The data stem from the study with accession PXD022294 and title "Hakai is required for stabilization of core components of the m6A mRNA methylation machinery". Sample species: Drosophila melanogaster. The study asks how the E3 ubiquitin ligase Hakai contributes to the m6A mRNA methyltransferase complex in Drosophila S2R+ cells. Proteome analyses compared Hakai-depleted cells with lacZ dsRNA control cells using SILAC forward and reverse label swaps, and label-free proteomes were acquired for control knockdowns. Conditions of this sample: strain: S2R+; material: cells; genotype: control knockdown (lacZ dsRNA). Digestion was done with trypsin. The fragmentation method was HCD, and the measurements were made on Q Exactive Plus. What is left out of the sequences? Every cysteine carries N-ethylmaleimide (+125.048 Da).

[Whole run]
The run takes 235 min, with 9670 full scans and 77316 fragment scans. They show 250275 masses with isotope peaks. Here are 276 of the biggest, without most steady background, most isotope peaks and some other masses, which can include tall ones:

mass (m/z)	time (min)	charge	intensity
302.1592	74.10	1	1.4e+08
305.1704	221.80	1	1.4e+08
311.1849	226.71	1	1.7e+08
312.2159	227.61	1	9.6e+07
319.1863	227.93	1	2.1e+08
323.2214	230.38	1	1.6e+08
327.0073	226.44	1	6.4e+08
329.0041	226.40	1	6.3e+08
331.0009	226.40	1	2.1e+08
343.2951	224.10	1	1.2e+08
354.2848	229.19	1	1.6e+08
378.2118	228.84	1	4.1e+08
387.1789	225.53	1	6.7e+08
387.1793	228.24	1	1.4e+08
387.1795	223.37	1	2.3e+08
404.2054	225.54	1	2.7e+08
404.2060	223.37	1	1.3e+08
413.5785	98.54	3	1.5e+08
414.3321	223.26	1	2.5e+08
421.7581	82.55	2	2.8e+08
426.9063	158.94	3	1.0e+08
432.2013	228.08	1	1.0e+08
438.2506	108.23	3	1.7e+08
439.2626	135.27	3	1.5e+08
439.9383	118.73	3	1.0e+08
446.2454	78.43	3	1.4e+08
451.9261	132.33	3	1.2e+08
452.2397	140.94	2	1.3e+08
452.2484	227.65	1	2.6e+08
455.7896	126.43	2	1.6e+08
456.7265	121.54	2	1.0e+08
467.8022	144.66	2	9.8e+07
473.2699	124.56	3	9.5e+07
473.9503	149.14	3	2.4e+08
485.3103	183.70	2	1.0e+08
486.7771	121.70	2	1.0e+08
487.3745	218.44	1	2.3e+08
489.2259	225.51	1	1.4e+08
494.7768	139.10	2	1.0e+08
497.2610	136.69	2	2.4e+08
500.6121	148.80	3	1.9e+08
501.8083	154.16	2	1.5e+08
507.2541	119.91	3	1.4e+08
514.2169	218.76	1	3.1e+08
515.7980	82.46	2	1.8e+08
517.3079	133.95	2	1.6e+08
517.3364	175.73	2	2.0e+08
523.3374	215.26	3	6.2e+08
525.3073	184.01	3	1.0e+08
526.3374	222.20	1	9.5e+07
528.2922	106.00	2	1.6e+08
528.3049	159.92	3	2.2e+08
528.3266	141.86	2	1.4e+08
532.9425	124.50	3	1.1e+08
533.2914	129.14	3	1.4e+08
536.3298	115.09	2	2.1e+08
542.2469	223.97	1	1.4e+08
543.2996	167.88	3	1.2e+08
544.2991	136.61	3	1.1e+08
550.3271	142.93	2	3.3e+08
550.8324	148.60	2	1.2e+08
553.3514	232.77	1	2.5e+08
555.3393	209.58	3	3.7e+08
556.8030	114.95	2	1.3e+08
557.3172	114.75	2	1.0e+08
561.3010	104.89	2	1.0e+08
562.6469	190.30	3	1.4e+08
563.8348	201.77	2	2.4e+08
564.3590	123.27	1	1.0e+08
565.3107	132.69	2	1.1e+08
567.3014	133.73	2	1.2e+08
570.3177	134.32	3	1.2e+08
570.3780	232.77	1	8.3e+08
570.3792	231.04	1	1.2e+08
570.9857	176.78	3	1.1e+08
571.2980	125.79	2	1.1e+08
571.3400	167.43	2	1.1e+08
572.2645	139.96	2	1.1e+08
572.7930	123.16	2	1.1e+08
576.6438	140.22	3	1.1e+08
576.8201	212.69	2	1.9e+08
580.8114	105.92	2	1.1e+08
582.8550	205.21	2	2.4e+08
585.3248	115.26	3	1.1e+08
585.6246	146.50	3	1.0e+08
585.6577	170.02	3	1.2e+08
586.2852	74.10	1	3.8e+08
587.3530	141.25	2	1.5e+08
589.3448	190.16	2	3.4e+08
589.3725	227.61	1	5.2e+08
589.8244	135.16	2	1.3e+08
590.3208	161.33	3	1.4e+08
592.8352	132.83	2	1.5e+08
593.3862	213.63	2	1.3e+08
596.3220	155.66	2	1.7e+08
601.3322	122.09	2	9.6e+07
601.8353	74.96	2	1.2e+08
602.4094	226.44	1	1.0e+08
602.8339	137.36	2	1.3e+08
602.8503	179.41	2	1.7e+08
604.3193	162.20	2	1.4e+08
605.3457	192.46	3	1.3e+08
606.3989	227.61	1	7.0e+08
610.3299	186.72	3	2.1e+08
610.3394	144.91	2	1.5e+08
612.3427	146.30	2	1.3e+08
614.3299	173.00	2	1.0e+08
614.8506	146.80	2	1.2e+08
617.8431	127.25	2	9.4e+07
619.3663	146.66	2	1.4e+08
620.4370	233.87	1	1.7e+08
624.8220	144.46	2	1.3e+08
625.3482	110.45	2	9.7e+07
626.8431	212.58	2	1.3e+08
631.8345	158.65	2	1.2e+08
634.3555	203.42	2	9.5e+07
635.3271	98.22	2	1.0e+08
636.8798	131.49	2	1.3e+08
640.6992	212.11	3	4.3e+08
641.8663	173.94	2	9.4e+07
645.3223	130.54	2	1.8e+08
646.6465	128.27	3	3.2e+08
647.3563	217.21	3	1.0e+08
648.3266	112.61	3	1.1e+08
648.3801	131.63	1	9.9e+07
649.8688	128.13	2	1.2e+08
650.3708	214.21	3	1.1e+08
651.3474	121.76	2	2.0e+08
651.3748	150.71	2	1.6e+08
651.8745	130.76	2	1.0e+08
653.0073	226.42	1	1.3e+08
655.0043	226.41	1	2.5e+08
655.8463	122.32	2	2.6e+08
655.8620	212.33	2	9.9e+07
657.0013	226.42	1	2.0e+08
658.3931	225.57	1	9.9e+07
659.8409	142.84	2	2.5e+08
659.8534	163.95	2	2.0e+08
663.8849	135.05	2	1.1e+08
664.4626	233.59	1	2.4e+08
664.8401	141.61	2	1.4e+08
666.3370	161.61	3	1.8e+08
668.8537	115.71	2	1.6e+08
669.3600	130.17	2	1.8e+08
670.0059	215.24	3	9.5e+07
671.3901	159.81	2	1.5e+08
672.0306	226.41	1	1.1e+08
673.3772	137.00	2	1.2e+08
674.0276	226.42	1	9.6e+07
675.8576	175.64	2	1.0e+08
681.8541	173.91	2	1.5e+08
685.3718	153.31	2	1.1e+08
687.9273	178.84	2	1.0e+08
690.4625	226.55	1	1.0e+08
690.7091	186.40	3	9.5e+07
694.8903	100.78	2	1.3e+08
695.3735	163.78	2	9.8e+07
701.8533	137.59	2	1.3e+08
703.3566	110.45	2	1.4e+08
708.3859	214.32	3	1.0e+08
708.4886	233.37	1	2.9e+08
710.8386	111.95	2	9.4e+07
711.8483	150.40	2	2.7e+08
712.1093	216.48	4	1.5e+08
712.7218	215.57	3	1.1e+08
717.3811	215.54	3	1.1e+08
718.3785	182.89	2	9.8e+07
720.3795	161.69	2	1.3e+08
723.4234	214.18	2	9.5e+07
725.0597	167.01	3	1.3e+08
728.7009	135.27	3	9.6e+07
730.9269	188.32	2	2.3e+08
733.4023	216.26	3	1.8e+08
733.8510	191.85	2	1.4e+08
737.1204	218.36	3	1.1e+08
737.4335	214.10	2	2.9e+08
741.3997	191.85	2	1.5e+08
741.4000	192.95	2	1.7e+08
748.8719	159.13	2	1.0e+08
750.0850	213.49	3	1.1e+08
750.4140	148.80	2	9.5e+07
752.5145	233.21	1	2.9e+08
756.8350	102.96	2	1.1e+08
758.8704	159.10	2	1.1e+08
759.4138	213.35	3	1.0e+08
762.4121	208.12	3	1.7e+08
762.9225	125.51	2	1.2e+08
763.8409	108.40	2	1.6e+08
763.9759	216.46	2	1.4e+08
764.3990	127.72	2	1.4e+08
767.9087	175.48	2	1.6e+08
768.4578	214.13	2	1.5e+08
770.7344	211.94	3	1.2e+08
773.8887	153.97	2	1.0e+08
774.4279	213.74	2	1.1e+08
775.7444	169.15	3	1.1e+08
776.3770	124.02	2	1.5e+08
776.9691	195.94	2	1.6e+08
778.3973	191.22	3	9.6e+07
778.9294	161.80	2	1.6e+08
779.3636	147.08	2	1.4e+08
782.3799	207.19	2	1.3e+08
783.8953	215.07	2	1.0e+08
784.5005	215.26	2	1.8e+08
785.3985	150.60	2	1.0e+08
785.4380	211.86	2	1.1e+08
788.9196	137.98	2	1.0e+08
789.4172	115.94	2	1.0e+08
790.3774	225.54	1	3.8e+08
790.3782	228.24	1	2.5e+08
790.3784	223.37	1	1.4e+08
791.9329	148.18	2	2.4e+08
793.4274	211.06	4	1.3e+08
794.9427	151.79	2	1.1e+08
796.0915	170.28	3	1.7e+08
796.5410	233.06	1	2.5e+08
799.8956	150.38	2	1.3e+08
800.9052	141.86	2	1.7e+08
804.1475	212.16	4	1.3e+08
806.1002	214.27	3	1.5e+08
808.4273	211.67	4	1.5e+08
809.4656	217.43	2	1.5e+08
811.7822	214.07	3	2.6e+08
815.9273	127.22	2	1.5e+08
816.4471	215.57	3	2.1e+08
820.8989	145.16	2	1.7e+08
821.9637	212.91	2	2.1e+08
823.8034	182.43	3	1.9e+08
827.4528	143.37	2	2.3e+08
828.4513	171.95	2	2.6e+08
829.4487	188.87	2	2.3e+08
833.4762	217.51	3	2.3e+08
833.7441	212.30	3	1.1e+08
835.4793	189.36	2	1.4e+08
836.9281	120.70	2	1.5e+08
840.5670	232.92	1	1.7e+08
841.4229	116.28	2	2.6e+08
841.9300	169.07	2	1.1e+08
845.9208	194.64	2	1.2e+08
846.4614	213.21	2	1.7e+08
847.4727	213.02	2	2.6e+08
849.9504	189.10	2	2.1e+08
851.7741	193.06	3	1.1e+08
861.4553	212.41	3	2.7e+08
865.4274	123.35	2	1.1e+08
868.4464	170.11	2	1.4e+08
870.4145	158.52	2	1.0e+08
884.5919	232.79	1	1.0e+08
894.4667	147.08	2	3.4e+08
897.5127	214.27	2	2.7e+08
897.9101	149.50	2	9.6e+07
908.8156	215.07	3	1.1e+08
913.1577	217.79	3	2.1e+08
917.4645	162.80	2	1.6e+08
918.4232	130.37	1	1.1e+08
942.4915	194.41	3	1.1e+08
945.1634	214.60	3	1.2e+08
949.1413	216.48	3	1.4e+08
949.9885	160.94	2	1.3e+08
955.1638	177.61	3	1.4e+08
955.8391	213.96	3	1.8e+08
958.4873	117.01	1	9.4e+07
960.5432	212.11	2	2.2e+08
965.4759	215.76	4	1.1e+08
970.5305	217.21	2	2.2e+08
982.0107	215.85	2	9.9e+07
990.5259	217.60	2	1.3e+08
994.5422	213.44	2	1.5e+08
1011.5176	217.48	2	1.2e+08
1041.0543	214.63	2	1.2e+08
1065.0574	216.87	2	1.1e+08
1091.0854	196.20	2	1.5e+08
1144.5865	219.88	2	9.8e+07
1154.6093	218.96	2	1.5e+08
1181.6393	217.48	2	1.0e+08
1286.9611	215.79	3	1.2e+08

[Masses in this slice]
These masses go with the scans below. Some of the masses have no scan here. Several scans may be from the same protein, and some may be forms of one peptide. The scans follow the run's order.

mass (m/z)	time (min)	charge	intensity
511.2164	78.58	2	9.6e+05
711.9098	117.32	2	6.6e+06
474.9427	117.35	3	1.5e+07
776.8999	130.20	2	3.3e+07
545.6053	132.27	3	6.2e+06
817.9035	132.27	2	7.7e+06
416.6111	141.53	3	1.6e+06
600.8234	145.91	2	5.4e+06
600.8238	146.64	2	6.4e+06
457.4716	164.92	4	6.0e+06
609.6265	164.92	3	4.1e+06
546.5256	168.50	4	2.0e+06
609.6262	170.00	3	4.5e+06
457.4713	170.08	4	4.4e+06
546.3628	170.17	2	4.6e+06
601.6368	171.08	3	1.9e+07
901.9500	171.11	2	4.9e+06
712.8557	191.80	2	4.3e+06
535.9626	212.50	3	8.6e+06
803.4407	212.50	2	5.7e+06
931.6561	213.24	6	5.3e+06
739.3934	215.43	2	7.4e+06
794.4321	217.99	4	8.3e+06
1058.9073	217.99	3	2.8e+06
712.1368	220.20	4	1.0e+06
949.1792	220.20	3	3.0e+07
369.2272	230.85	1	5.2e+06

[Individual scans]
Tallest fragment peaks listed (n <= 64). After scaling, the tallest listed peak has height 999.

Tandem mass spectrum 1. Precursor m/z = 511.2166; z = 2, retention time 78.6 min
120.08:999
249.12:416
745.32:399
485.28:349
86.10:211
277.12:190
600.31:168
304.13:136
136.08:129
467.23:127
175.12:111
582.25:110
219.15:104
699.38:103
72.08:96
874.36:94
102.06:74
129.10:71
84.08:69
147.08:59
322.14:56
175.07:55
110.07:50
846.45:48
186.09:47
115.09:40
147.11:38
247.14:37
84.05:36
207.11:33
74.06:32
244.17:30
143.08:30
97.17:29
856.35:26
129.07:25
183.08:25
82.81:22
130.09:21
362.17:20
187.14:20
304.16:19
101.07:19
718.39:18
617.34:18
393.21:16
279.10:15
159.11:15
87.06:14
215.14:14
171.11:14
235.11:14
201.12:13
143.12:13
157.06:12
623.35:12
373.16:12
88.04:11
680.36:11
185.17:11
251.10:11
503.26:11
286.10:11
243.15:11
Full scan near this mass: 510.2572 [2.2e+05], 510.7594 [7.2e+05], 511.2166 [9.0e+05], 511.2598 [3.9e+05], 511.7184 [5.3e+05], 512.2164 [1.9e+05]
Marked peaks: 175.12: y1, 304.16: y2, 467.23: y3, 582.25: y4, 745.32: y5, 373.16: y5²⁺, 874.36: y6, 277.12: b2, 856.35: y6-H2O, 249.12: a2, 251.10: YD-CO internal, 279.10: YD internal, 84.05: E-H2O immonium, 88.04: D immonium, 102.06: E immonium, 120.08: F immonium, 136.08: Y immonium
Suggested sequence: FEYDYER
How sure: 0.99
Source protein: Probable ubiquitin carboxyl-terminal hydrolase FAF (faf, P55824)
Probably co-isolated: SSFVDPNVR (2+), giving 175.07: b2, 322.14: b3, 485.28: y4, 600.31: y5, 699.38: y6, 846.45: y7

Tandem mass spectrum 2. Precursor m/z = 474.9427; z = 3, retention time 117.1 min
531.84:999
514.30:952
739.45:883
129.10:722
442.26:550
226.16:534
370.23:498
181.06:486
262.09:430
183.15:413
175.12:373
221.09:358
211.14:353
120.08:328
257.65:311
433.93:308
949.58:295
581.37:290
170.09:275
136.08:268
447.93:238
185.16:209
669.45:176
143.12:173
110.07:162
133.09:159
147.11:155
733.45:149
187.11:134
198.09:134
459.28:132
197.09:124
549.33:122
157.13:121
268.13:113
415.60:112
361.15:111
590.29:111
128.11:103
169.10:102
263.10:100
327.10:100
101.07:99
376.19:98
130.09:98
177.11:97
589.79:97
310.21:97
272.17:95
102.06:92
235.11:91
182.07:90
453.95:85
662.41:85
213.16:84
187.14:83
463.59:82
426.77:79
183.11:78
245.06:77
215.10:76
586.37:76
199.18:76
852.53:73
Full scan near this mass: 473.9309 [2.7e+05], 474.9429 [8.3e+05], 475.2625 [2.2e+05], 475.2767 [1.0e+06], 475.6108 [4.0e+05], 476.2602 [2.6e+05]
Marked peaks: 175.12: y1, 514.30: y4, 257.65: y4²⁺, 739.45: y6, 370.23: y6²⁺, 852.53: y7, 426.77: y7²⁺, 949.58: y8, 531.84: y9²⁺, 581.37: y10²⁺, 262.09: b2, 361.15: b3, 198.09: b2-CH4SO, 245.06: b2-NH3, 310.21: VLP internal, 102.06: E immonium
Suggested sequence: NM[Oxidation]VLPLPKPIER
How sure: 0.99
Source protein: Probable ubiquitin carboxyl-terminal hydrolase FAF (faf, P55824)

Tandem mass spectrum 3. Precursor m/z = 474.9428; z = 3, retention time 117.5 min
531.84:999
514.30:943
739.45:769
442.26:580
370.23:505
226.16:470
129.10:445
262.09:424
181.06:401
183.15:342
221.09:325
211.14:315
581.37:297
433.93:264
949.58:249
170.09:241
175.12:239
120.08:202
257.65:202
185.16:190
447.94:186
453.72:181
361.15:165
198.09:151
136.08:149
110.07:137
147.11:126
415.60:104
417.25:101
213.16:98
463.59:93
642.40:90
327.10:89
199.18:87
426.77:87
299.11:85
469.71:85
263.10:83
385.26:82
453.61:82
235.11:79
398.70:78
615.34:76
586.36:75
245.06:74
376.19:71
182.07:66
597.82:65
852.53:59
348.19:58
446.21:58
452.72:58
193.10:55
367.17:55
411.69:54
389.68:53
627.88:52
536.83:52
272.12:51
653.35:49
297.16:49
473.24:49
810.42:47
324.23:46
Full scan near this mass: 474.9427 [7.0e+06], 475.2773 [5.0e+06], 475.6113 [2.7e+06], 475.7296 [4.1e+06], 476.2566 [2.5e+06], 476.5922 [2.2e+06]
Same precursor as scan 2 and at about the same time. Recurring here: that scan's y4²⁺, y6, y6²⁺, y7, y7²⁺, y8, y9²⁺ and y10²⁺.
Marked peaks: 175.12: y1, 417.25: y3, 514.30: y4, 257.65: y4²⁺, 642.40: y5, 739.45: y6, 370.23: y6²⁺, 852.53: y7, 426.77: y7²⁺, 949.58: y8, 531.84: y9²⁺, 581.37: y10²⁺, 262.09: b2, 361.15: b3, 198.09: b2-CH4SO, 245.06: b2-NH3, 297.16: b3-CH4SO, 453.61: p-CH4SO³⁺, 183.15: LP-CO internal, 185.16: VL-CO internal, 211.14: LP internal, 213.16: VL internal, 226.16: PK internal, 324.23: LPL internal
Suggested sequence: NM[Oxidation]VLPLPKPIER
How sure: 0.99
Source protein: Probable ubiquitin carboxyl-terminal hydrolase FAF (faf, P55824)

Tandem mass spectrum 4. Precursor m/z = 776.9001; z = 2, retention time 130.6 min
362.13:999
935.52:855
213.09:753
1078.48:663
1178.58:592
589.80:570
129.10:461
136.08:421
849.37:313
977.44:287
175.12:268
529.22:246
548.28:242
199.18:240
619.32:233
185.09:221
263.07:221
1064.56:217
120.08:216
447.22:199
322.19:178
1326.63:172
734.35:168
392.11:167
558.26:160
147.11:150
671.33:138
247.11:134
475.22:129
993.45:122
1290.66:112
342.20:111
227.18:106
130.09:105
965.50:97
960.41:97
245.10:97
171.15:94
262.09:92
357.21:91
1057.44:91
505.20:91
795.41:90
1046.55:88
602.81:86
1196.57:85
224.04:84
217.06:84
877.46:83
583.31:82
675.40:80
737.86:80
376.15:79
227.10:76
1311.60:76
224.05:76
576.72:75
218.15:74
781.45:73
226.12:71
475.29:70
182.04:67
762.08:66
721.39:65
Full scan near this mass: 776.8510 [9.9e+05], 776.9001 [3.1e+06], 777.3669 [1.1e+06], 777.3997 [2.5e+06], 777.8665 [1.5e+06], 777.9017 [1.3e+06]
Marked peaks: 147.11: y1, 218.15: y2, 475.29: y5, 675.40: y7, 935.52: y9, 1064.56: y10, 1326.63: y12, 227.18: b2, 342.20: b3, 129.10: y1-H2O, 130.09: y1-NH3, 1046.55: y10-H2O, 199.18: a2, 357.21: VSGL internal, 376.15: LDM[Oxidation] internal, 392.11: DM[Oxidation]E internal, 505.20: LDM[Oxidation]E internal, 136.08: Y immonium
Suggested sequence: ILDM[Oxidation]EPYTVSGLAK
How sure: 0.99
Source protein: Probable ubiquitin carboxyl-terminal hydrolase FAF (faf, P55824)

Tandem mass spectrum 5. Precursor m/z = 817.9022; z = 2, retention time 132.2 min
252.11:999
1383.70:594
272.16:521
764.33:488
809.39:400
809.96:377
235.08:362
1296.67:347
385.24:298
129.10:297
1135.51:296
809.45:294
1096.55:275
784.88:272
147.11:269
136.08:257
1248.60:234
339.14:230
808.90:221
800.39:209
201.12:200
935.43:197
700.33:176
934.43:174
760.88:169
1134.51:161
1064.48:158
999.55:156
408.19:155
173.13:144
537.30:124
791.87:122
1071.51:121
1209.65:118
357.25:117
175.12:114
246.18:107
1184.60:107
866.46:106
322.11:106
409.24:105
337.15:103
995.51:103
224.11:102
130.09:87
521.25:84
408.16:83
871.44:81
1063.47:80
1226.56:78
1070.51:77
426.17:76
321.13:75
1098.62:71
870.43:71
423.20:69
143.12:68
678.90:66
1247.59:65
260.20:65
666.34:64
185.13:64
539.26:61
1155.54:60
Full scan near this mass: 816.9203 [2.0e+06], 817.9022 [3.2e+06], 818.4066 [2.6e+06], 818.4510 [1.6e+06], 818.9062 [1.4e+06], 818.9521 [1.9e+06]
Marked peaks: 147.11: y1, 246.18: y2, 409.24: y3, 537.30: y4, 666.34: y5, 866.46: y7, 995.51: y8, 1096.55: y9, 1209.65: y10, 1296.67: y11, 1383.70: y12, 760.88: y13²⁺, 252.11: b2, 339.14: b3, 426.17: b4, 539.26: b5, 1226.56: b11, 129.10: y1-H2O, 130.09: y1-NH3, 235.08: b2-NH3, 321.13: b3-H2O, 322.11: b3-NH3, 408.16: b4-H2O, 521.25: b5-H2O, 224.11: a2, 808.90: p-H2O²⁺, 809.39: p-NH3²⁺, 173.13: SL-CO internal, 201.12: SL internal, 136.08: Y immonium
Suggested sequence: NHSSLTESLEQYVK
How sure: 0.99
Source protein: Probable ubiquitin carboxyl-terminal hydrolase FAF (faf, P55824)

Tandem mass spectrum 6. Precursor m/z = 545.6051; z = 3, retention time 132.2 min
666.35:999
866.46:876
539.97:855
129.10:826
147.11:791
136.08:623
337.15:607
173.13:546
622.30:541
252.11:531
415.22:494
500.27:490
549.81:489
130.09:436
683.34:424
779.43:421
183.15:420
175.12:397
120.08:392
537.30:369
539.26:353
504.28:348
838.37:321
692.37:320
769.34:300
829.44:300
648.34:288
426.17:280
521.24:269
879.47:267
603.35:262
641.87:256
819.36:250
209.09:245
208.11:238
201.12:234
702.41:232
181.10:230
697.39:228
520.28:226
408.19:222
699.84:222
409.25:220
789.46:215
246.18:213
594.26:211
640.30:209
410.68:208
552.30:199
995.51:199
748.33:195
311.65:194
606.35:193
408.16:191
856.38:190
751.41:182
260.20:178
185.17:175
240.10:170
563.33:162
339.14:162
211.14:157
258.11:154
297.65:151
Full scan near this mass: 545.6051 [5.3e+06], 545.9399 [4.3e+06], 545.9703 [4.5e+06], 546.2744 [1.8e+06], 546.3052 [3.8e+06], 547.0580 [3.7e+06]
The same neutral mass as scan 5, at another charge and at about the same time. The peaks in common include that scan's b5, y1, y2, y3, y4, y5, y7 and y8.
Marked peaks: 147.11: y1, 246.18: y2, 409.25: y3, 537.30: y4, 666.35: y5, 779.43: y6, 866.46: y7, 995.51: y8, 252.11: b2, 339.14: b3, 426.17: b4, 539.26: b5, 640.30: b6, 769.34: b7, 856.38: b8, 129.10: y1-H2O, 130.09: y1-NH3, 520.28: y4-NH3, 648.34: y5-H2O, 683.34: y12-H2O²⁺, 408.16: b4-H2O, 521.24: b5-H2O, 622.30: b6-H2O, 311.65: b6-H2O²⁺, 838.37: b8-H2O, 173.13: SL-CO internal, 201.12: SL internal, 240.10: EQ-H2O internal, 258.11: EQ internal, 136.08: Y immonium
Suggested sequence: NHSSLTESLEQYVK
How sure: 0.99
Source protein: Probable ubiquitin carboxyl-terminal hydrolase FAF (faf, P55824)

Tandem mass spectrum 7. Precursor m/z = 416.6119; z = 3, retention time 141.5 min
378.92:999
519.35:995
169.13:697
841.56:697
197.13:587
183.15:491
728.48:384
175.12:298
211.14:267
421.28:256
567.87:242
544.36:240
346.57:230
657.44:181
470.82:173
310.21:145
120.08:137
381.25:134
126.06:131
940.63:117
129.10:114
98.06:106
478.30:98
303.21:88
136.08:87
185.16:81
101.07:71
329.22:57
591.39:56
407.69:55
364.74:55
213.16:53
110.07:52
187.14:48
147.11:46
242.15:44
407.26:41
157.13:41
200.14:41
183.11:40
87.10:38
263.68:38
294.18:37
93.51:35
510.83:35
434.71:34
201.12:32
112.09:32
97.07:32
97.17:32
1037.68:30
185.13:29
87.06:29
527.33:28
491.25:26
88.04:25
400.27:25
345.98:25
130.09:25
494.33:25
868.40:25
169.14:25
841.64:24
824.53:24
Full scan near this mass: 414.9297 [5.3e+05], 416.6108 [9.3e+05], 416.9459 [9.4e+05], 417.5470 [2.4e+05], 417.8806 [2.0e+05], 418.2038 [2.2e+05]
Marked peaks: 175.12: y1, 303.21: y2, 544.36: y4, 657.44: y5, 329.22: y5²⁺, 728.48: y6, 364.74: y6²⁺, 841.56: y7, 421.28: y7²⁺, 940.63: y8, 470.82: y8²⁺, 1037.68: y9, 519.35: y9²⁺, 346.57: y9³⁺, 567.87: y10²⁺, 378.92: y10³⁺, 211.14: b2, 407.26: b4, 591.39: b6, 200.14: y3-NH3²⁺, 527.33: y4-NH3, 824.53: y7-NH3, 510.83: y9-NH3²⁺, 183.15: a2, 157.13: LA-CO internal, 169.13: PV-CO internal, 185.13: LA internal, 185.16: VL-CO internal, 197.13: PV internal, 213.16: VL internal, 242.15: IQ internal, 294.18: PPV internal, 310.21: PVL internal, 381.25: PVLA internal, 478.30: PPVLA internal, 494.33: PVLAI internal, 101.07: Q immonium, 112.09: R-NH3 immonium
Suggested sequence: LPPVLAIQLKR
How sure: 0.99
Source protein: Probable ubiquitin carboxyl-terminal hydrolase FAF (faf, P55824)

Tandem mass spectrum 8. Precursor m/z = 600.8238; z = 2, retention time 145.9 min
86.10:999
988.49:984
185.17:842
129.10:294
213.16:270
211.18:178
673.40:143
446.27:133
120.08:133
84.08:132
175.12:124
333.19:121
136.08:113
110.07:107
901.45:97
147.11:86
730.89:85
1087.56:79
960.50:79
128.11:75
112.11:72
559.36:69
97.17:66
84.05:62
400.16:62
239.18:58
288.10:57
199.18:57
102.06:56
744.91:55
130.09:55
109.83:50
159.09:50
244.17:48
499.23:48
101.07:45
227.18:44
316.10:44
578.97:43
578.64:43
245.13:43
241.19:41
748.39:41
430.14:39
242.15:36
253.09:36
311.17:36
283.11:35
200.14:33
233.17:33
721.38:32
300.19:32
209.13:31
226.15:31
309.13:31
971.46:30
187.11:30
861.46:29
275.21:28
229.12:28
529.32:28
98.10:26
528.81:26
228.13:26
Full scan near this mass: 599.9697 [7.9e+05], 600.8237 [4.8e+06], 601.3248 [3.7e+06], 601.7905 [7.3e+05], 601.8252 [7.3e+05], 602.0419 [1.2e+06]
Marked peaks: 175.12: y1, 333.19: y3, 446.27: y4, 559.36: y5, 673.40: y6, 901.45: y7, 988.49: y8, 1087.56: y9, 213.16: b2, 300.19: b3, 971.46: y8-NH3, 185.17: a2, 187.11: VS internal, 199.18: LL-CO internal, 200.14: NL-CO internal, 227.18: LL internal, 228.13: NL internal, 288.10: SC-CO internal, 316.10: SC internal, 430.14: SCN internal, 86.10: L/I immonium
Suggested sequence: LVSCNLLSAR
How sure: 0.99
Source protein: Probable ubiquitin carboxyl-terminal hydrolase FAF (faf, P55824)

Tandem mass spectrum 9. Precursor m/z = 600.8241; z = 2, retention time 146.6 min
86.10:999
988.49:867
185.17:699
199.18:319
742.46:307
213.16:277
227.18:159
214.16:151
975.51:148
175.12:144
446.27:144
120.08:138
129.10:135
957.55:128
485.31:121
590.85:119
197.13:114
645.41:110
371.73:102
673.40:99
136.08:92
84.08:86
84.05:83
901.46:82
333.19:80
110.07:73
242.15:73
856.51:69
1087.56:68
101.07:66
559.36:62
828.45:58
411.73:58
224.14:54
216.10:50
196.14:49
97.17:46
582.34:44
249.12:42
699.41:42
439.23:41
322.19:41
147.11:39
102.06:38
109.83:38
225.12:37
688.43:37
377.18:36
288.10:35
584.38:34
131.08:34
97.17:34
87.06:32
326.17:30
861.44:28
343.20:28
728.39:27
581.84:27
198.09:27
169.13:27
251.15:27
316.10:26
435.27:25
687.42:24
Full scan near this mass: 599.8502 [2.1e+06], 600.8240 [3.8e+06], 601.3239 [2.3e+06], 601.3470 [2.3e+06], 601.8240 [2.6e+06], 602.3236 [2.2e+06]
Same precursor as scan 8. The peaks in common include scan 8's y1, y3, y4, y5, y6, y7, y8 and y9.
Marked peaks: 175.12: y1, 333.19: y3, 446.27: y4, 559.36: y5, 673.40: y6, 901.46: y7, 988.49: y8, 1087.56: y9, 213.16: b2, 185.17: a2, 199.18: LL-CO internal, 227.18: LL internal, 288.10: SC-CO internal, 316.10: SC internal, 86.10: L/I immonium, 87.06: N immonium
Suggested sequence: LVSCNLLSAR
How sure: 0.99
Source protein: Probable ubiquitin carboxyl-terminal hydrolase FAF (faf, P55824)

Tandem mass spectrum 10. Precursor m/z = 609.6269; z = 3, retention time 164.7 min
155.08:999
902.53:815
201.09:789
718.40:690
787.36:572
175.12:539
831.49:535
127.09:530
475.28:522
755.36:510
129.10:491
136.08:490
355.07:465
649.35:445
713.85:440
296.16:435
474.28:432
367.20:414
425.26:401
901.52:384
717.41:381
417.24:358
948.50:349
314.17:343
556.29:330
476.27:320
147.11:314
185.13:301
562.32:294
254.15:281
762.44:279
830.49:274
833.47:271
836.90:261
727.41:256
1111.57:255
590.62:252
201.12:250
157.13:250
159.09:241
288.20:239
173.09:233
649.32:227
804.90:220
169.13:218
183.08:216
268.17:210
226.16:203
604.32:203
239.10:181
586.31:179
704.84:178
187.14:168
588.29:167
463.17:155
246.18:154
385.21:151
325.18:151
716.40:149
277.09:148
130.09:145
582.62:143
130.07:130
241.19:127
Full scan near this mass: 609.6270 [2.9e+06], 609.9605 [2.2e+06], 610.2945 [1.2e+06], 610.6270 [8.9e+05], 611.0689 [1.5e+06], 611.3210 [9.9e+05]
Marked peaks: 175.12: y1, 288.20: y2, 425.26: y3, 562.32: y4, 649.35: y5, 325.18: y5²⁺, 762.44: y6, 833.47: y7, 417.24: y7²⁺, 948.50: y8, 1111.57: y9, 556.29: y9²⁺, 649.32: y10²⁺, 713.85: y11²⁺, 787.36: y12²⁺, 836.90: y13²⁺, 590.62: y14³⁺, 155.08: b2, 254.15: b3, 704.84: y11-H2O²⁺, 755.36: y12-CH4SO²⁺, 804.90: y13-CH4SO²⁺, 127.09: a2, 226.16: a3, 588.29: p-CH4SO³⁺, 463.17: M[Oxidation]EW internal, 136.08: Y immonium, 159.09: W immonium
Suggested sequence: GPVM[Oxidation]EWYDALSHHIR
How sure: 0.99
Source protein: Probable ubiquitin carboxyl-terminal hydrolase FAF (faf, P55824)

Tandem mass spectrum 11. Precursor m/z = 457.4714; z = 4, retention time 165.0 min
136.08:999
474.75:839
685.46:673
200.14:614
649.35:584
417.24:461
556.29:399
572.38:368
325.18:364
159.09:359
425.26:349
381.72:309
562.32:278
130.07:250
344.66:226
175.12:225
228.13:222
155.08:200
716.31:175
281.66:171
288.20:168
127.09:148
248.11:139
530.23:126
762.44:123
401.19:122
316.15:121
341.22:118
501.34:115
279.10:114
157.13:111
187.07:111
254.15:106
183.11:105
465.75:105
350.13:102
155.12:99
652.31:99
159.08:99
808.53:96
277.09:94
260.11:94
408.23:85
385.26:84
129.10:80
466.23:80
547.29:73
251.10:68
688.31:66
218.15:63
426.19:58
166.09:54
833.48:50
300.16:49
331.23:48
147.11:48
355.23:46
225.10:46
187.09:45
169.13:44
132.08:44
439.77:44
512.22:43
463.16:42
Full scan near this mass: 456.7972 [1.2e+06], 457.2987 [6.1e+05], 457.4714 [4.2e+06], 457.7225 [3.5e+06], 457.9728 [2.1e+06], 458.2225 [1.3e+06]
The same neutral mass as scan 10, at another charge and at about the same time. The peaks in common include scan 10's y3, y4, y5, y5²⁺, y6, y7, y7²⁺ and y9²⁺.
Marked peaks: 175.12: y1, 288.20: y2, 425.26: y3, 562.32: y4, 281.66: y4²⁺, 649.35: y5, 325.18: y5²⁺, 762.44: y6, 381.72: y6²⁺, 833.48: y7, 417.24: y7²⁺, 474.75: y8²⁺, 556.29: y9²⁺, 155.08: b2, 254.15: b3, 401.19: b4, 530.23: b5, 716.31: b6, 408.23: y3-NH3, 465.75: y8-H2O²⁺, 547.29: y9-H2O²⁺, 466.23: b5-CH4SO, 512.22: b5-H2O, 652.31: b6-CH4SO, 127.09: a2, 688.31: a6, 159.08: DA-CO internal, 187.07: DA internal, 225.10: SH internal, 251.10: YD-CO internal, 277.09: M[Oxidation]E internal, 279.10: YD internal, 300.16: DAL internal, 350.13: YDA internal, 463.16: M[Oxidation]EW internal, 136.08: Y immonium, 159.09: W immonium
Suggested sequence: GPVM[Oxidation]EWYDALSHHIR
How sure: 0.99
Source protein: Probable ubiquitin carboxyl-terminal hydrolase FAF (faf, P55824)

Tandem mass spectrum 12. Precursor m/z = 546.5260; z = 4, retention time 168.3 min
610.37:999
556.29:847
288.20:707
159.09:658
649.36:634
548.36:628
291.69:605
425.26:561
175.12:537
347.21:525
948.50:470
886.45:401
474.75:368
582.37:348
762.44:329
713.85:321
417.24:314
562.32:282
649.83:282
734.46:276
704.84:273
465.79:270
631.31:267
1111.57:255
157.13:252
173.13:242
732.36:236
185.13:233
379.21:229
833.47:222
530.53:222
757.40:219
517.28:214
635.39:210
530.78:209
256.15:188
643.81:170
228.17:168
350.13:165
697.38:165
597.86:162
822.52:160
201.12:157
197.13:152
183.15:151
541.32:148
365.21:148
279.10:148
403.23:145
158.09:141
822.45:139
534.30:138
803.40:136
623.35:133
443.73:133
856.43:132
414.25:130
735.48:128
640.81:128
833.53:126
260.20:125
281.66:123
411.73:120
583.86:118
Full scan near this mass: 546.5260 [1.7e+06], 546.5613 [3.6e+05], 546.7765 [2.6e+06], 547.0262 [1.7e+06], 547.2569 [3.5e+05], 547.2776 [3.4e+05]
Relative to scan 10, this peptide measures about 356.22 Da heavier. Shared peaks include scan 10's y4, y6, y7, y7²⁺, y8, y9, y9²⁺ and y11²⁺. Moved by the same mass: that scan's b3 to 610.37 (b6 here).
Marked peaks: 175.12: y1, 288.20: y2, 425.26: y3, 562.32: y4, 281.66: y4²⁺, 762.44: y6, 833.47: y7, 417.24: y7²⁺, 948.50: y8, 474.75: y8²⁺, 1111.57: y9, 556.29: y9²⁺, 713.85: y11²⁺, 201.12: b2, 414.25: b4, 256.15: b5²⁺, 610.37: b6, 757.40: b7, 379.21: b7²⁺, 886.45: b8, 443.73: b8²⁺, 158.09: y1-NH3, 640.81: y10-NH3²⁺, 704.84: y11-H2O²⁺, 822.45: b8-CH4SO, 173.13: a2, 582.37: a6, 530.53: p-CH4SO⁴⁺, 157.13: AL-CO internal, 185.13: AL internal, 197.13: PV internal, 279.10: YD internal, 350.13: YDA internal, 159.09: W immonium, 530.78: p-CH4SO⁴⁺ iso1
Suggested sequence: SLRGPVM[Oxidation]EWYDALSHHIR
How sure: 0.99
Source protein: Probable ubiquitin carboxyl-terminal hydrolase FAF (faf, P55824)

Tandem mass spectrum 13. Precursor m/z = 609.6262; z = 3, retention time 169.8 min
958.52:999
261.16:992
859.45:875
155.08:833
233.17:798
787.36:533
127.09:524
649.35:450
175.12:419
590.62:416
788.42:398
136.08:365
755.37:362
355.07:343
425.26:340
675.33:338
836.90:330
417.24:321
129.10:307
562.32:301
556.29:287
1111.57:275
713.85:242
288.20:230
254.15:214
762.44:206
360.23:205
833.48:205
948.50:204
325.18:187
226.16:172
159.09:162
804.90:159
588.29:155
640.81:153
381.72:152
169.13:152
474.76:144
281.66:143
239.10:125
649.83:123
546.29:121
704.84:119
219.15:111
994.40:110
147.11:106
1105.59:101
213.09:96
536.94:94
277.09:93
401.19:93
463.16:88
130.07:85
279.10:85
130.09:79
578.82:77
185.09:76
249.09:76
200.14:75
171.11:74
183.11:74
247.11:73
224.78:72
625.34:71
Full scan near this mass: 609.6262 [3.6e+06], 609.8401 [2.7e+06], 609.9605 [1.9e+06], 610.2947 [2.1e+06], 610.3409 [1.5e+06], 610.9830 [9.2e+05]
Same neutral mass as scan 11, in a different charge state, but 5 min later. The peaks in common include that scan's y5, y5²⁺, y6, y6²⁺, y7, y7²⁺, y8²⁺ and y9²⁺.
Marked peaks: 175.12: y1, 288.20: y2, 425.26: y3, 562.32: y4, 281.66: y4²⁺, 649.35: y5, 325.18: y5²⁺, 762.44: y6, 381.72: y6²⁺, 833.48: y7, 417.24: y7²⁺, 948.50: y8, 474.76: y8²⁺, 1111.57: y9, 556.29: y9²⁺, 713.85: y11²⁺, 787.36: y12²⁺, 836.90: y13²⁺, 590.62: y14³⁺, 155.08: b2, 254.15: b3, 401.19: b4, 994.40: b8, 640.81: y10-NH3²⁺, 704.84: y11-H2O²⁺, 755.37: y12-CH4SO²⁺, 804.90: y13-CH4SO²⁺, 127.09: a2, 226.16: a3, 588.29: p-CH4SO³⁺, 247.11: VM[Oxidation] internal, 249.09: M[Oxidation]E-CO internal, 277.09: M[Oxidation]E internal, 279.10: YD internal, 463.16: M[Oxidation]EW internal, 136.08: Y immonium, 159.09: W immonium
Suggested sequence: GPVM[Oxidation]EWYDALSHHIR
How sure: 0.99
Source protein: Probable ubiquitin carboxyl-terminal hydrolase FAF (faf, P55824)
Probably co-isolated: LFVALEEELR (2+), giving 261.16: b2, 360.23: b3, 546.29: y4, 675.33: y5, 788.42: y6, 859.45: y7, 958.52: y8, 1105.59: y9

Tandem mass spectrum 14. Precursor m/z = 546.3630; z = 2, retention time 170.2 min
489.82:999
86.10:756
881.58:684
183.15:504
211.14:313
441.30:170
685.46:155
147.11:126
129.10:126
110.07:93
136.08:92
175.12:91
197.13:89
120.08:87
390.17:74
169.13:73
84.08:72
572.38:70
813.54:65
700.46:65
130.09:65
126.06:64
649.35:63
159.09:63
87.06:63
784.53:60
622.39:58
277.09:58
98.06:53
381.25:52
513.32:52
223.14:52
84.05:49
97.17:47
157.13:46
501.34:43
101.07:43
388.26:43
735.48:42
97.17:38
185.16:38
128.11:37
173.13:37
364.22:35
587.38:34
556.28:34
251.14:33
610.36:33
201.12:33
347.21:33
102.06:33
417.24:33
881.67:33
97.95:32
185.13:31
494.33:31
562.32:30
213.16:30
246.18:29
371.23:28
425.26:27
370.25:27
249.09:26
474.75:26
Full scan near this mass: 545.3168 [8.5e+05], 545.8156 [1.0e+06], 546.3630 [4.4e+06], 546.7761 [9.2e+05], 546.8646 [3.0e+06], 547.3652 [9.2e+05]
Compared with scan 7, the neutral mass is about 156.10 Da lighter. The peaks in common include that scan's b2. Moved by the same mass: scan 7's y2 to 147.11 (y1 here), y4 to 388.26 (y3 here), y5 to 501.34 (y4 here), y6 to 572.38 (y5 here), y7 to 685.46 (y6 here).
Marked peaks: 147.11: y1, 388.26: y3, 501.34: y4, 572.38: y5, 685.46: y6, 784.53: y7, 881.58: y8, 441.30: y8²⁺, 489.82: y9²⁺, 211.14: b2, 129.10: y1-H2O, 130.09: y1-NH3, 370.25: y3-H2O, 371.23: y3-NH3, 183.15: a2, 157.13: LA-CO internal, 169.13: PV-CO internal, 185.13: LA internal, 185.16: VL-CO internal, 197.13: PV internal, 213.16: VL internal, 381.25: PVLA internal, 494.33: PVLAI internal, 622.39: PVLAIQ internal, 84.05: Q-NH3 immonium, 84.08: K-NH3 immonium, 86.10: L/I immonium, 101.07: Q immonium
Suggested sequence: LPPVLAIQLK
How sure: 0.99
Source protein: Probable ubiquitin carboxyl-terminal hydrolase FAF (faf, P55824)
Probably co-isolated: M[Oxidation]ELLIDLVK (2+), giving 246.18: y2, 277.09: b2, 390.17: b3, 587.38: y5, 700.46: y6, 813.54: y7

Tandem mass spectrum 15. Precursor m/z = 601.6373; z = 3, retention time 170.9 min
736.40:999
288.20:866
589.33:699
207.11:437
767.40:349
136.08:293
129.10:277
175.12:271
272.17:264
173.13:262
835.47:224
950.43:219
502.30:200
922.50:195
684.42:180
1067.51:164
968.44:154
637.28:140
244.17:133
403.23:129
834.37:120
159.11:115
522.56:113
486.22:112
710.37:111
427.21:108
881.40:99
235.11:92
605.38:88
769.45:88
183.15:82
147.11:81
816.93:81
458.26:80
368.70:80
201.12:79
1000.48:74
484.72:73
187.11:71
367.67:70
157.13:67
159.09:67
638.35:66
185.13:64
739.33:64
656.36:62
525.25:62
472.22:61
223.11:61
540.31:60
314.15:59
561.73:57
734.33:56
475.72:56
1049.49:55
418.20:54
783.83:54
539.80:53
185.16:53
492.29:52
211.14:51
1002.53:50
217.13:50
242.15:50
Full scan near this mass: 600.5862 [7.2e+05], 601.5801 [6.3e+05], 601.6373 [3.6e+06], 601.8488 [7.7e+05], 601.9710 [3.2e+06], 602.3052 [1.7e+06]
Marked peaks: 175.12: y1, 288.20: y2, 403.23: y3, 502.30: y4, 589.33: y5, 736.40: y6, 368.70: y6²⁺, 835.47: y7, 922.50: y8, 637.28: b5, 734.33: b6, 367.67: b6²⁺, 881.40: b7, 968.44: b8, 484.72: b8²⁺, 1067.51: b9, 950.43: b8-H2O, 475.72: b8-H2O²⁺, 1049.49: b9-H2O, 525.25: b9-H2O²⁺, 223.11: a2, 159.11: SV-CO internal, 187.11: SV internal, 207.11: FS-CO internal, 235.11: FS internal, 136.08: Y immonium
Suggested sequence: YSKEEPFSVFSVDIR
How sure: 0.99
Source protein: Probable ubiquitin carboxyl-terminal hydrolase FAF (faf, P55824)

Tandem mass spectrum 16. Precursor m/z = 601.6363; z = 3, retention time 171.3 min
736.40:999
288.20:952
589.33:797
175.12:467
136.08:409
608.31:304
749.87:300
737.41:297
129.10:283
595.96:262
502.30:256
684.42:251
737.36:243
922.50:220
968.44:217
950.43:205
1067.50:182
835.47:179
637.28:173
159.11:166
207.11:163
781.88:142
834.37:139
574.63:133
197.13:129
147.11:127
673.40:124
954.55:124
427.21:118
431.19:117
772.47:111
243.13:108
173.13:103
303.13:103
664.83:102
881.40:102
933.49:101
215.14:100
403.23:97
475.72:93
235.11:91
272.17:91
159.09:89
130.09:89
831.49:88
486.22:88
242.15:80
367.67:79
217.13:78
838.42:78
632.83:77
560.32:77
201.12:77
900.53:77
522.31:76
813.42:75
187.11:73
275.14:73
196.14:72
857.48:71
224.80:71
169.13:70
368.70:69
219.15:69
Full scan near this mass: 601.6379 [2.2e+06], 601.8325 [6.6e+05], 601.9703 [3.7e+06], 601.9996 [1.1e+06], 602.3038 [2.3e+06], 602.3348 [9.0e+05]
The same precursor as scan 15 and at about the same time. Shared peaks include that scan's y2, y3, y4, y5, y6, y6²⁺, y7 and y8.
Marked peaks: 175.12: y1, 288.20: y2, 403.23: y3, 502.30: y4, 589.33: y5, 736.40: y6, 368.70: y6²⁺, 835.47: y7, 922.50: y8, 637.28: b5, 367.67: b6²⁺, 881.40: b7, 968.44: b8, 1067.50: b9, 950.43: b8-H2O, 475.72: b8-H2O²⁺, 595.96: p-NH3³⁺, 159.11: SV-CO internal, 187.11: SV internal, 207.11: FS-CO internal, 235.11: FS internal, 136.08: Y immonium
Suggested sequence: YSKEEPFSVFSVDIR
How sure: 0.99
Source protein: Probable ubiquitin carboxyl-terminal hydrolase FAF (faf, P55824)

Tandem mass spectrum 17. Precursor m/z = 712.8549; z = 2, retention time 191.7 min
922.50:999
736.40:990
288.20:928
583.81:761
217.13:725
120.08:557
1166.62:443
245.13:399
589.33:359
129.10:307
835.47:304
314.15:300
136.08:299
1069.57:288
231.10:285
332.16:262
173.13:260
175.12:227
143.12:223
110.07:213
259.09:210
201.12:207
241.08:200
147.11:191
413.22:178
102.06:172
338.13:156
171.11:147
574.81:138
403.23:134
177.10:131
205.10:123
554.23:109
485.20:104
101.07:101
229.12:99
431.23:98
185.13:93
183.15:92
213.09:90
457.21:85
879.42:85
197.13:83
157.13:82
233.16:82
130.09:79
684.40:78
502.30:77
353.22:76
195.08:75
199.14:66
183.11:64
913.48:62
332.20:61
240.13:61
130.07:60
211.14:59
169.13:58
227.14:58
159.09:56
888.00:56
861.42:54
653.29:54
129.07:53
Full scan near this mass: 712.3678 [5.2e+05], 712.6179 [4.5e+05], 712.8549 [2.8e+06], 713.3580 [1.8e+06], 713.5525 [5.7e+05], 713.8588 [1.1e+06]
Compared with scan 16, this peptide measures about 378.19 Da lighter. Recurring here: that scan's y1, y2, y3, y4, y5, y6, y7 and y8. Shifted by that mass: scan 16's b5 to 259.09 (b2 here).
Marked peaks: 175.12: y1, 288.20: y2, 403.23: y3, 502.30: y4, 589.33: y5, 736.40: y6, 835.47: y7, 922.50: y8, 1069.57: y9, 1166.62: y10, 583.81: y10²⁺, 259.09: b2, 574.81: y10-H2O²⁺, 241.08: b2-H2O, 338.13: b3-H2O, 485.20: b4-H2O, 102.06: a1, 231.10: a2, 201.12: DI-CO internal, 217.13: PF-CO internal, 229.12: DI internal, 245.13: PF internal, 314.15: PFS-H2O internal, 332.16: PFS internal, 431.23: PFSV internal, 120.08: F immonium
Suggested sequence: EEPFSVFSVDIR
How sure: 0.99
Source protein: Probable ubiquitin carboxyl-terminal hydrolase FAF (faf, P55824)

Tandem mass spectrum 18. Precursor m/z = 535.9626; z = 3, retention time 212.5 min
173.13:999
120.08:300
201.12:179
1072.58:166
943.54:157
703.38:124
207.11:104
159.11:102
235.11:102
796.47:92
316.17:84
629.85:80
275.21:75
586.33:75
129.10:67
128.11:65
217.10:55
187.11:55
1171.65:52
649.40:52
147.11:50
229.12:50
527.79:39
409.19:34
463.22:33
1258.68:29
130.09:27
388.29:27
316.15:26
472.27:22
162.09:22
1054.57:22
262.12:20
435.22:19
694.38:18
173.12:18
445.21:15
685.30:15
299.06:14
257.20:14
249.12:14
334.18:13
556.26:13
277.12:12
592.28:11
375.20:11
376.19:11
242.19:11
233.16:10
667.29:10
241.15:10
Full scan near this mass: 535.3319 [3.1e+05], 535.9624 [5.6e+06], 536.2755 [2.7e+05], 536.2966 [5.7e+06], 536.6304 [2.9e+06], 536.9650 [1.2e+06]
Marked peaks: 147.11: y1, 275.21: y2, 388.29: y3, 649.40: y5, 796.47: y6, 943.54: y7, 472.27: y7²⁺, 1072.58: y8, 1171.65: y9, 586.33: y9²⁺, 1258.68: y10, 629.85: y10²⁺, 703.38: y11²⁺, 201.12: b2, 435.22: b4, 129.10: y1-H2O, 130.09: y1-NH3, 257.20: y2-H2O, 1054.57: y8-H2O, 527.79: y8-H2O²⁺, 694.38: y11-H2O²⁺, 173.13: a2, 159.11: SV-CO internal, 187.11: SV internal, 207.11: FS-CO internal, 217.10: FS-H2O internal, 229.12: VE internal, 235.11: FS internal, 242.19: IK internal, 249.12: EF-CO internal, 262.12: FN internal, 277.12: EF internal, 316.15: SVE internal, 316.17: FSV-H2O internal, 334.18: FSV internal, 375.20: NFI internal, 376.19: VEF internal, 409.19: FFN internal, 463.22: FSVE internal, 556.26: FFNF internal, 120.08: F immonium
Suggested sequence: SIFSVEFFNFIKK
How sure: 0.99
Source protein: Probable ubiquitin carboxyl-terminal hydrolase FAF (faf, P55824)

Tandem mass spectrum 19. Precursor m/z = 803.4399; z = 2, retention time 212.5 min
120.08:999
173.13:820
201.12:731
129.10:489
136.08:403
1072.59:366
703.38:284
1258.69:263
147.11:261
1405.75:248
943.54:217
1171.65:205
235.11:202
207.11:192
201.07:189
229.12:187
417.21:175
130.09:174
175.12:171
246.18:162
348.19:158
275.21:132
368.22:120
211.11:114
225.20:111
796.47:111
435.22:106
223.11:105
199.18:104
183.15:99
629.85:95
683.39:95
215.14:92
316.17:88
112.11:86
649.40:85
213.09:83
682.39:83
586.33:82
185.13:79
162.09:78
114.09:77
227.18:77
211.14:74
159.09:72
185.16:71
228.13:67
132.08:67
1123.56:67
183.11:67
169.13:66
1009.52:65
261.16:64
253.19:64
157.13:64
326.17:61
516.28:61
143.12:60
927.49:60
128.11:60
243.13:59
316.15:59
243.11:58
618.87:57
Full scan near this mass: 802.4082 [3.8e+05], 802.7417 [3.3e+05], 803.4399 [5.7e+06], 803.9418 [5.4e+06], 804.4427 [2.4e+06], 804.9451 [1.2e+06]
Same neutral mass as scan 18, in a different charge state and at about the same time. Shared peaks include scan 18's y6, y7, y8, y9, y9²⁺, y10, y10²⁺ and y11²⁺.
Marked peaks: 147.11: y1, 275.21: y2, 649.40: y5, 796.47: y6, 943.54: y7, 1072.59: y8, 1171.65: y9, 586.33: y9²⁺, 1258.69: y10, 629.85: y10²⁺, 1405.75: y11, 703.38: y11²⁺, 201.12: b2, 348.19: b3, 435.22: b4, 129.10: y1-H2O, 130.09: y1-NH3, 183.11: b2-H2O, 417.21: b4-H2O, 516.28: b5-H2O, 173.13: a2, 207.11: FS-CO internal, 211.11: VE-H2O internal, 229.12: VE internal, 235.11: FS internal, 261.16: IF internal, 316.15: SVE internal, 120.08: F immonium
Suggested sequence: SIFSVEFFNFIKK
How sure: 0.99
Source protein: Probable ubiquitin carboxyl-terminal hydrolase FAF (faf, P55824)

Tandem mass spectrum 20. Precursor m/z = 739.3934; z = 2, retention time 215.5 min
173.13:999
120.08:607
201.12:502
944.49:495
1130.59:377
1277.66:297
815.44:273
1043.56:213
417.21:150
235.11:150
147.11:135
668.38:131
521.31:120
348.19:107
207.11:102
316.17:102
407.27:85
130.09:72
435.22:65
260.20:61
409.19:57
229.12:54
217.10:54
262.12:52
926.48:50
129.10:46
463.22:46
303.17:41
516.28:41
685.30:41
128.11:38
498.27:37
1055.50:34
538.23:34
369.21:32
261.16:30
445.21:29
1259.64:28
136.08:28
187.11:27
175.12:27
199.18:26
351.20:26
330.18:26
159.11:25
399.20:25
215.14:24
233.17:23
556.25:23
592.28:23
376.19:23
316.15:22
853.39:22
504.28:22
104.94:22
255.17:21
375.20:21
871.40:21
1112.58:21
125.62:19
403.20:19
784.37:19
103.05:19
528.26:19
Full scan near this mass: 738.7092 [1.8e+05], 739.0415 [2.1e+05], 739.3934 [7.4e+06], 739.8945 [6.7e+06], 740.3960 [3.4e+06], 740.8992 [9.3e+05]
Compared with scan 19, the neutral mass is about 128.09 Da lighter. Recurring here: that scan's b2, b3, b4 and y1. Shifted by that mass: scan 19's y5 to 521.31 (y4 here), y6 to 668.38 (y5 here), y7 to 815.44 (y6 here), y8 to 944.49 (y7 here), y9 to 1043.56 (y8 here).
Marked peaks: 147.11: y1, 260.20: y2, 407.27: y3, 521.31: y4, 668.38: y5, 815.44: y6, 944.49: y7, 1043.56: y8, 1130.59: y9, 1277.66: y10, 201.12: b2, 348.19: b3, 435.22: b4, 129.10: y1-H2O, 130.09: y1-NH3, 504.28: y4-NH3, 926.48: y7-H2O, 1112.58: y9-H2O, 1259.64: y10-H2O, 330.18: b3-H2O, 417.21: b4-H2O, 516.28: b5-H2O, 173.13: a2, 159.11: SV-CO internal, 187.11: SV internal, 207.11: FS-CO internal, 217.10: FS-H2O internal, 229.12: VE internal, 233.17: IF-CO internal, 235.11: FS internal, 261.16: IF internal, 262.12: FN internal, 316.15: SVE internal, 375.20: NFI internal, 376.19: VEF internal, 409.19: FFN internal, 463.22: FSVE internal, 538.23: EFFN internal, 556.25: FFNF internal, 120.08: F immonium
Suggested sequence: SIFSVEFFNFIK
How sure: 0.99
Source protein: Probable ubiquitin carboxyl-terminal hydrolase FAF (faf, P55824)

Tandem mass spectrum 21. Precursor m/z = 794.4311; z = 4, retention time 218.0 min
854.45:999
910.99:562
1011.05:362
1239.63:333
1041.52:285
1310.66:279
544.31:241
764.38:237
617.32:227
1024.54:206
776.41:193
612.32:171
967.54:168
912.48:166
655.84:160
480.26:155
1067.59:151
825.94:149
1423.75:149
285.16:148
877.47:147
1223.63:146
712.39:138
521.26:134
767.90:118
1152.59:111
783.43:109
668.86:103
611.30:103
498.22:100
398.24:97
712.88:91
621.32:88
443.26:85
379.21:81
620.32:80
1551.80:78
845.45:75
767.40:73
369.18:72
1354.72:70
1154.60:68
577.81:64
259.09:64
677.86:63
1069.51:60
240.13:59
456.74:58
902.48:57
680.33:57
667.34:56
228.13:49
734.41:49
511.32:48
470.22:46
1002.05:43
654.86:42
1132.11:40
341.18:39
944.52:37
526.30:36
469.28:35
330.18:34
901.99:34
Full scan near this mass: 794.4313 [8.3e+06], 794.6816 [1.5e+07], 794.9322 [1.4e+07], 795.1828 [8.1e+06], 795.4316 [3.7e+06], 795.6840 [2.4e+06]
Marked peaks: 379.21: y3, 480.26: y4, 617.32: y5, 764.38: y6, 877.47: y7, 1024.54: y8, 1152.59: y9, 1239.63: y10, 620.32: y10²⁺, 1310.66: y11, 655.84: y11²⁺, 1423.75: y12, 1551.80: y13, 776.41: y13²⁺, 825.94: y14²⁺, 854.45: y15²⁺, 910.99: y16²⁺, 967.54: y17²⁺, 1011.05: y18²⁺, 1067.59: y19²⁺, 1132.11: y20²⁺, 845.45: y23³⁺, 330.18: b3, 443.26: b4, 544.31: b5, 783.43: b8, 912.48: b9, 456.74: b9²⁺, 1041.52: b10, 521.26: b10²⁺, 1154.60: b11, 577.81: b11²⁺, 621.32: b12²⁺, 1354.72: b13, 677.86: b13²⁺, 734.41: b14²⁺, 767.40: y13-H2O²⁺, 767.90: y13-NH3²⁺, 901.99: y16-H2O²⁺, 902.48: y16-NH3²⁺, 1002.05: y18-H2O²⁺, 526.30: b5-H2O, 1223.63: b12-H2O, 612.32: b12-H2O²⁺, 668.86: b13-H2O²⁺, 228.13: VQ internal, 240.13: PAA internal, 259.09: EE internal, 285.16: GVQ internal, 341.18: TPAA internal, 369.18: PAAE internal, 398.24: LGVQ internal, 498.22: PAAEE internal, 611.30: PAAEEL internal
Suggested sequence: SNKITPAAEELSLLGVQLASQFLFHTGFR
How sure: 0.99
Source protein: Probable ubiquitin carboxyl-terminal hydrolase FAF (faf, P55824)

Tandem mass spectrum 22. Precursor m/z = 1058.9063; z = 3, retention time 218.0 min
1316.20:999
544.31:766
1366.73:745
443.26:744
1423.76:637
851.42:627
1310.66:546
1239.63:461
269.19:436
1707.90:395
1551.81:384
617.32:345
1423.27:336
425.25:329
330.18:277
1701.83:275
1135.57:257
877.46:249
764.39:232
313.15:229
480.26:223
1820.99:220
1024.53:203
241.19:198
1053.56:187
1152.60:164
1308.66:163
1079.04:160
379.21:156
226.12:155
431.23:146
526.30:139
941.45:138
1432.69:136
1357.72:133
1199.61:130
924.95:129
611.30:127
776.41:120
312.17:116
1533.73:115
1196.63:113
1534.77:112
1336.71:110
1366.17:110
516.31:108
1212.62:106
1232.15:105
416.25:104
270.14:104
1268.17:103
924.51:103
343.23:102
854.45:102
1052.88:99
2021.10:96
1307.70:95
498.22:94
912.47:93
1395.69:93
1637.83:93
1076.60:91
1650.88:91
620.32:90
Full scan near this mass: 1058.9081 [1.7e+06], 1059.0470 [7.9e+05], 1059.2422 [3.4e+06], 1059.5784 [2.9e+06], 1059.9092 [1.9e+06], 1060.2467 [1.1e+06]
Same neutral mass as scan 21, at another charge and at about the same time. The peaks in common include that scan's y9, y10, y10²⁺, y11, y12, y13, y13²⁺ and y15²⁺.
Marked peaks: 379.21: y3, 480.26: y4, 617.32: y5, 764.39: y6, 877.46: y7, 1024.53: y8, 1152.60: y9, 1239.63: y10, 620.32: y10²⁺, 1310.66: y11, 1423.76: y12, 1551.81: y13, 776.41: y13²⁺, 1650.88: y14, 1707.90: y15, 854.45: y15²⁺, 1820.99: y16, 2021.10: y18, 1196.63: y21²⁺, 1232.15: y22²⁺, 1316.20: y24²⁺, 1366.73: y25²⁺, 1423.27: y26²⁺, 330.18: b3, 443.26: b4, 544.31: b5, 912.47: b9, 1135.57: y9-NH3, 1534.77: y13-NH3, 1307.70: y24-NH3²⁺, 1357.72: y25-H2O²⁺, 312.17: b3-H2O, 313.15: b3-NH3, 425.25: b4-H2O, 526.30: b5-H2O, 1336.71: b13-H2O, 924.51: b18-NH3²⁺, 516.31: a5, 270.14: TPA internal, 343.23: KIT internal, 498.22: PAAEE internal, 611.30: PAAEEL internal
Suggested sequence: SNKITPAAEELSLLGVQLASQFLFHTGFR
How sure: 0.99
Source protein: Probable ubiquitin carboxyl-terminal hydrolase FAF (faf, P55824)

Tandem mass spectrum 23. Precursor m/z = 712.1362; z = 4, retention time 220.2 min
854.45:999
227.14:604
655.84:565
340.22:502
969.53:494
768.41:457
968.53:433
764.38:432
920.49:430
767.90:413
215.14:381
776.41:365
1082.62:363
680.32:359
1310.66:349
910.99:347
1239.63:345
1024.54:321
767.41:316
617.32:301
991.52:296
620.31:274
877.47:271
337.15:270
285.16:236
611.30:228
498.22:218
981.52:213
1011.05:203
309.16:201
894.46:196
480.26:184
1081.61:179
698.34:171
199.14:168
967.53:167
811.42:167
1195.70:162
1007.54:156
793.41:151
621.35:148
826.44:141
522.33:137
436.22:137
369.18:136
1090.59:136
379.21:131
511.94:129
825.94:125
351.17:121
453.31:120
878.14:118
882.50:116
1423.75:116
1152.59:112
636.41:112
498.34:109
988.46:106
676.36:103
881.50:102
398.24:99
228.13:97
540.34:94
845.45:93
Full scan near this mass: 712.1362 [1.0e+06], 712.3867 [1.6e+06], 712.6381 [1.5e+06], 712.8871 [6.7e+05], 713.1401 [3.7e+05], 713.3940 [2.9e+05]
Relative to scan 21, this peptide measures about 329.18 Da lighter. The peaks in common include scan 21's y12, y13²⁺, y14²⁺, y15²⁺, y16²⁺, y17²⁺, y18²⁺ and y23³⁺.
Marked peaks: 379.21: y3, 480.26: y4, 617.32: y5, 309.16: y5²⁺, 764.38: y6, 877.47: y7, 1024.54: y8, 1152.59: y9, 1239.63: y10, 1310.66: y11, 655.84: y11²⁺, 1423.75: y12, 776.41: y13²⁺, 825.94: y14²⁺, 854.45: y15²⁺, 910.99: y16²⁺, 967.53: y17²⁺, 1011.05: y18²⁺, 845.45: y23³⁺, 215.14: b2, 767.41: y13-H2O²⁺, 767.90: y13-NH3²⁺, 894.46: b9-H2O, 1007.54: b10-H2O, 228.13: VQ internal, 285.16: GVQ internal, 369.18: PAAE internal, 398.24: LGVQ internal, 498.22: PAAEE internal, 611.30: PAAEEL internal, 826.44: y14²⁺ iso1
Suggested sequence: ITPAAEELSLLGVQLASQFLFHTGFR
How sure: 0.99
Source protein: Probable ubiquitin carboxyl-terminal hydrolase FAF (faf, P55824)

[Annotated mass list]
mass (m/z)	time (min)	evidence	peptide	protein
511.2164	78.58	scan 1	FEYDYER	faf
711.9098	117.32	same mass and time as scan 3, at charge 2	NM[Oxidation]VLPLPKPIER	faf
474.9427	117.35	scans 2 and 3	NM[Oxidation]VLPLPKPIER	faf
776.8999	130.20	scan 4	ILDM[Oxidation]EPYTVSGLAK	faf
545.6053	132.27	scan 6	NHSSLTESLEQYVK	faf
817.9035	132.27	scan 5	NHSSLTESLEQYVK	faf
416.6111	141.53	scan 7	LPPVLAIQLKR	faf
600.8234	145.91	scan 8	LVSCNLLSAR	faf
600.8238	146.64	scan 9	LVSCNLLSAR	faf
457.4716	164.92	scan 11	GPVM[Oxidation]EWYDALSHHIR	faf
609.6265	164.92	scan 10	GPVM[Oxidation]EWYDALSHHIR	faf
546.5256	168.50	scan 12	SLRGPVM[Oxidation]EWYDALSHHIR	faf
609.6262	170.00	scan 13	GPVM[Oxidation]EWYDALSHHIR	faf
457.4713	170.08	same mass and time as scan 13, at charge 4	GPVM[Oxidation]EWYDALSHHIR	faf
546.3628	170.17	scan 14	LPPVLAIQLK	faf
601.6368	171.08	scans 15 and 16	YSKEEPFSVFSVDIR	faf
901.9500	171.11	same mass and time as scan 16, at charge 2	YSKEEPFSVFSVDIR	faf
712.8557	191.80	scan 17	EEPFSVFSVDIR	faf
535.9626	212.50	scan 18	SIFSVEFFNFIKK	faf
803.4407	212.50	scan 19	SIFSVEFFNFIKK	faf
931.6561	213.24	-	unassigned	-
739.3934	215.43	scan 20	SIFSVEFFNFIK	faf
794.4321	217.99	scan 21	SNKITPAAEELSLLGVQLASQFLFHTGFR	faf
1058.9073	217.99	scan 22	SNKITPAAEELSLLGVQLASQFLFHTGFR	faf
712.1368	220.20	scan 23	ITPAAEELSLLGVQLASQFLFHTGFR	faf
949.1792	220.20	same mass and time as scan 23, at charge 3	ITPAAEELSLLGVQLASQFLFHTGFR	faf
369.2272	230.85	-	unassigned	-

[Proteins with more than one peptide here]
- Scans 1, 2, 3, 4, 5, 6, 7, 8, 9, 10, 11, 12, 13, 14, 15, 16, 17, 18, 19, 20, 21, 22 and 23: 15 peptides of Probable ubiquitin carboxyl-terminal hydrolase FAF (faf, P55824). These scans cover residues 1846-1874, 1904-1921, 1936-1949, 2083-2094, 2108-2159 and 2163-2180 of its 2778 residues.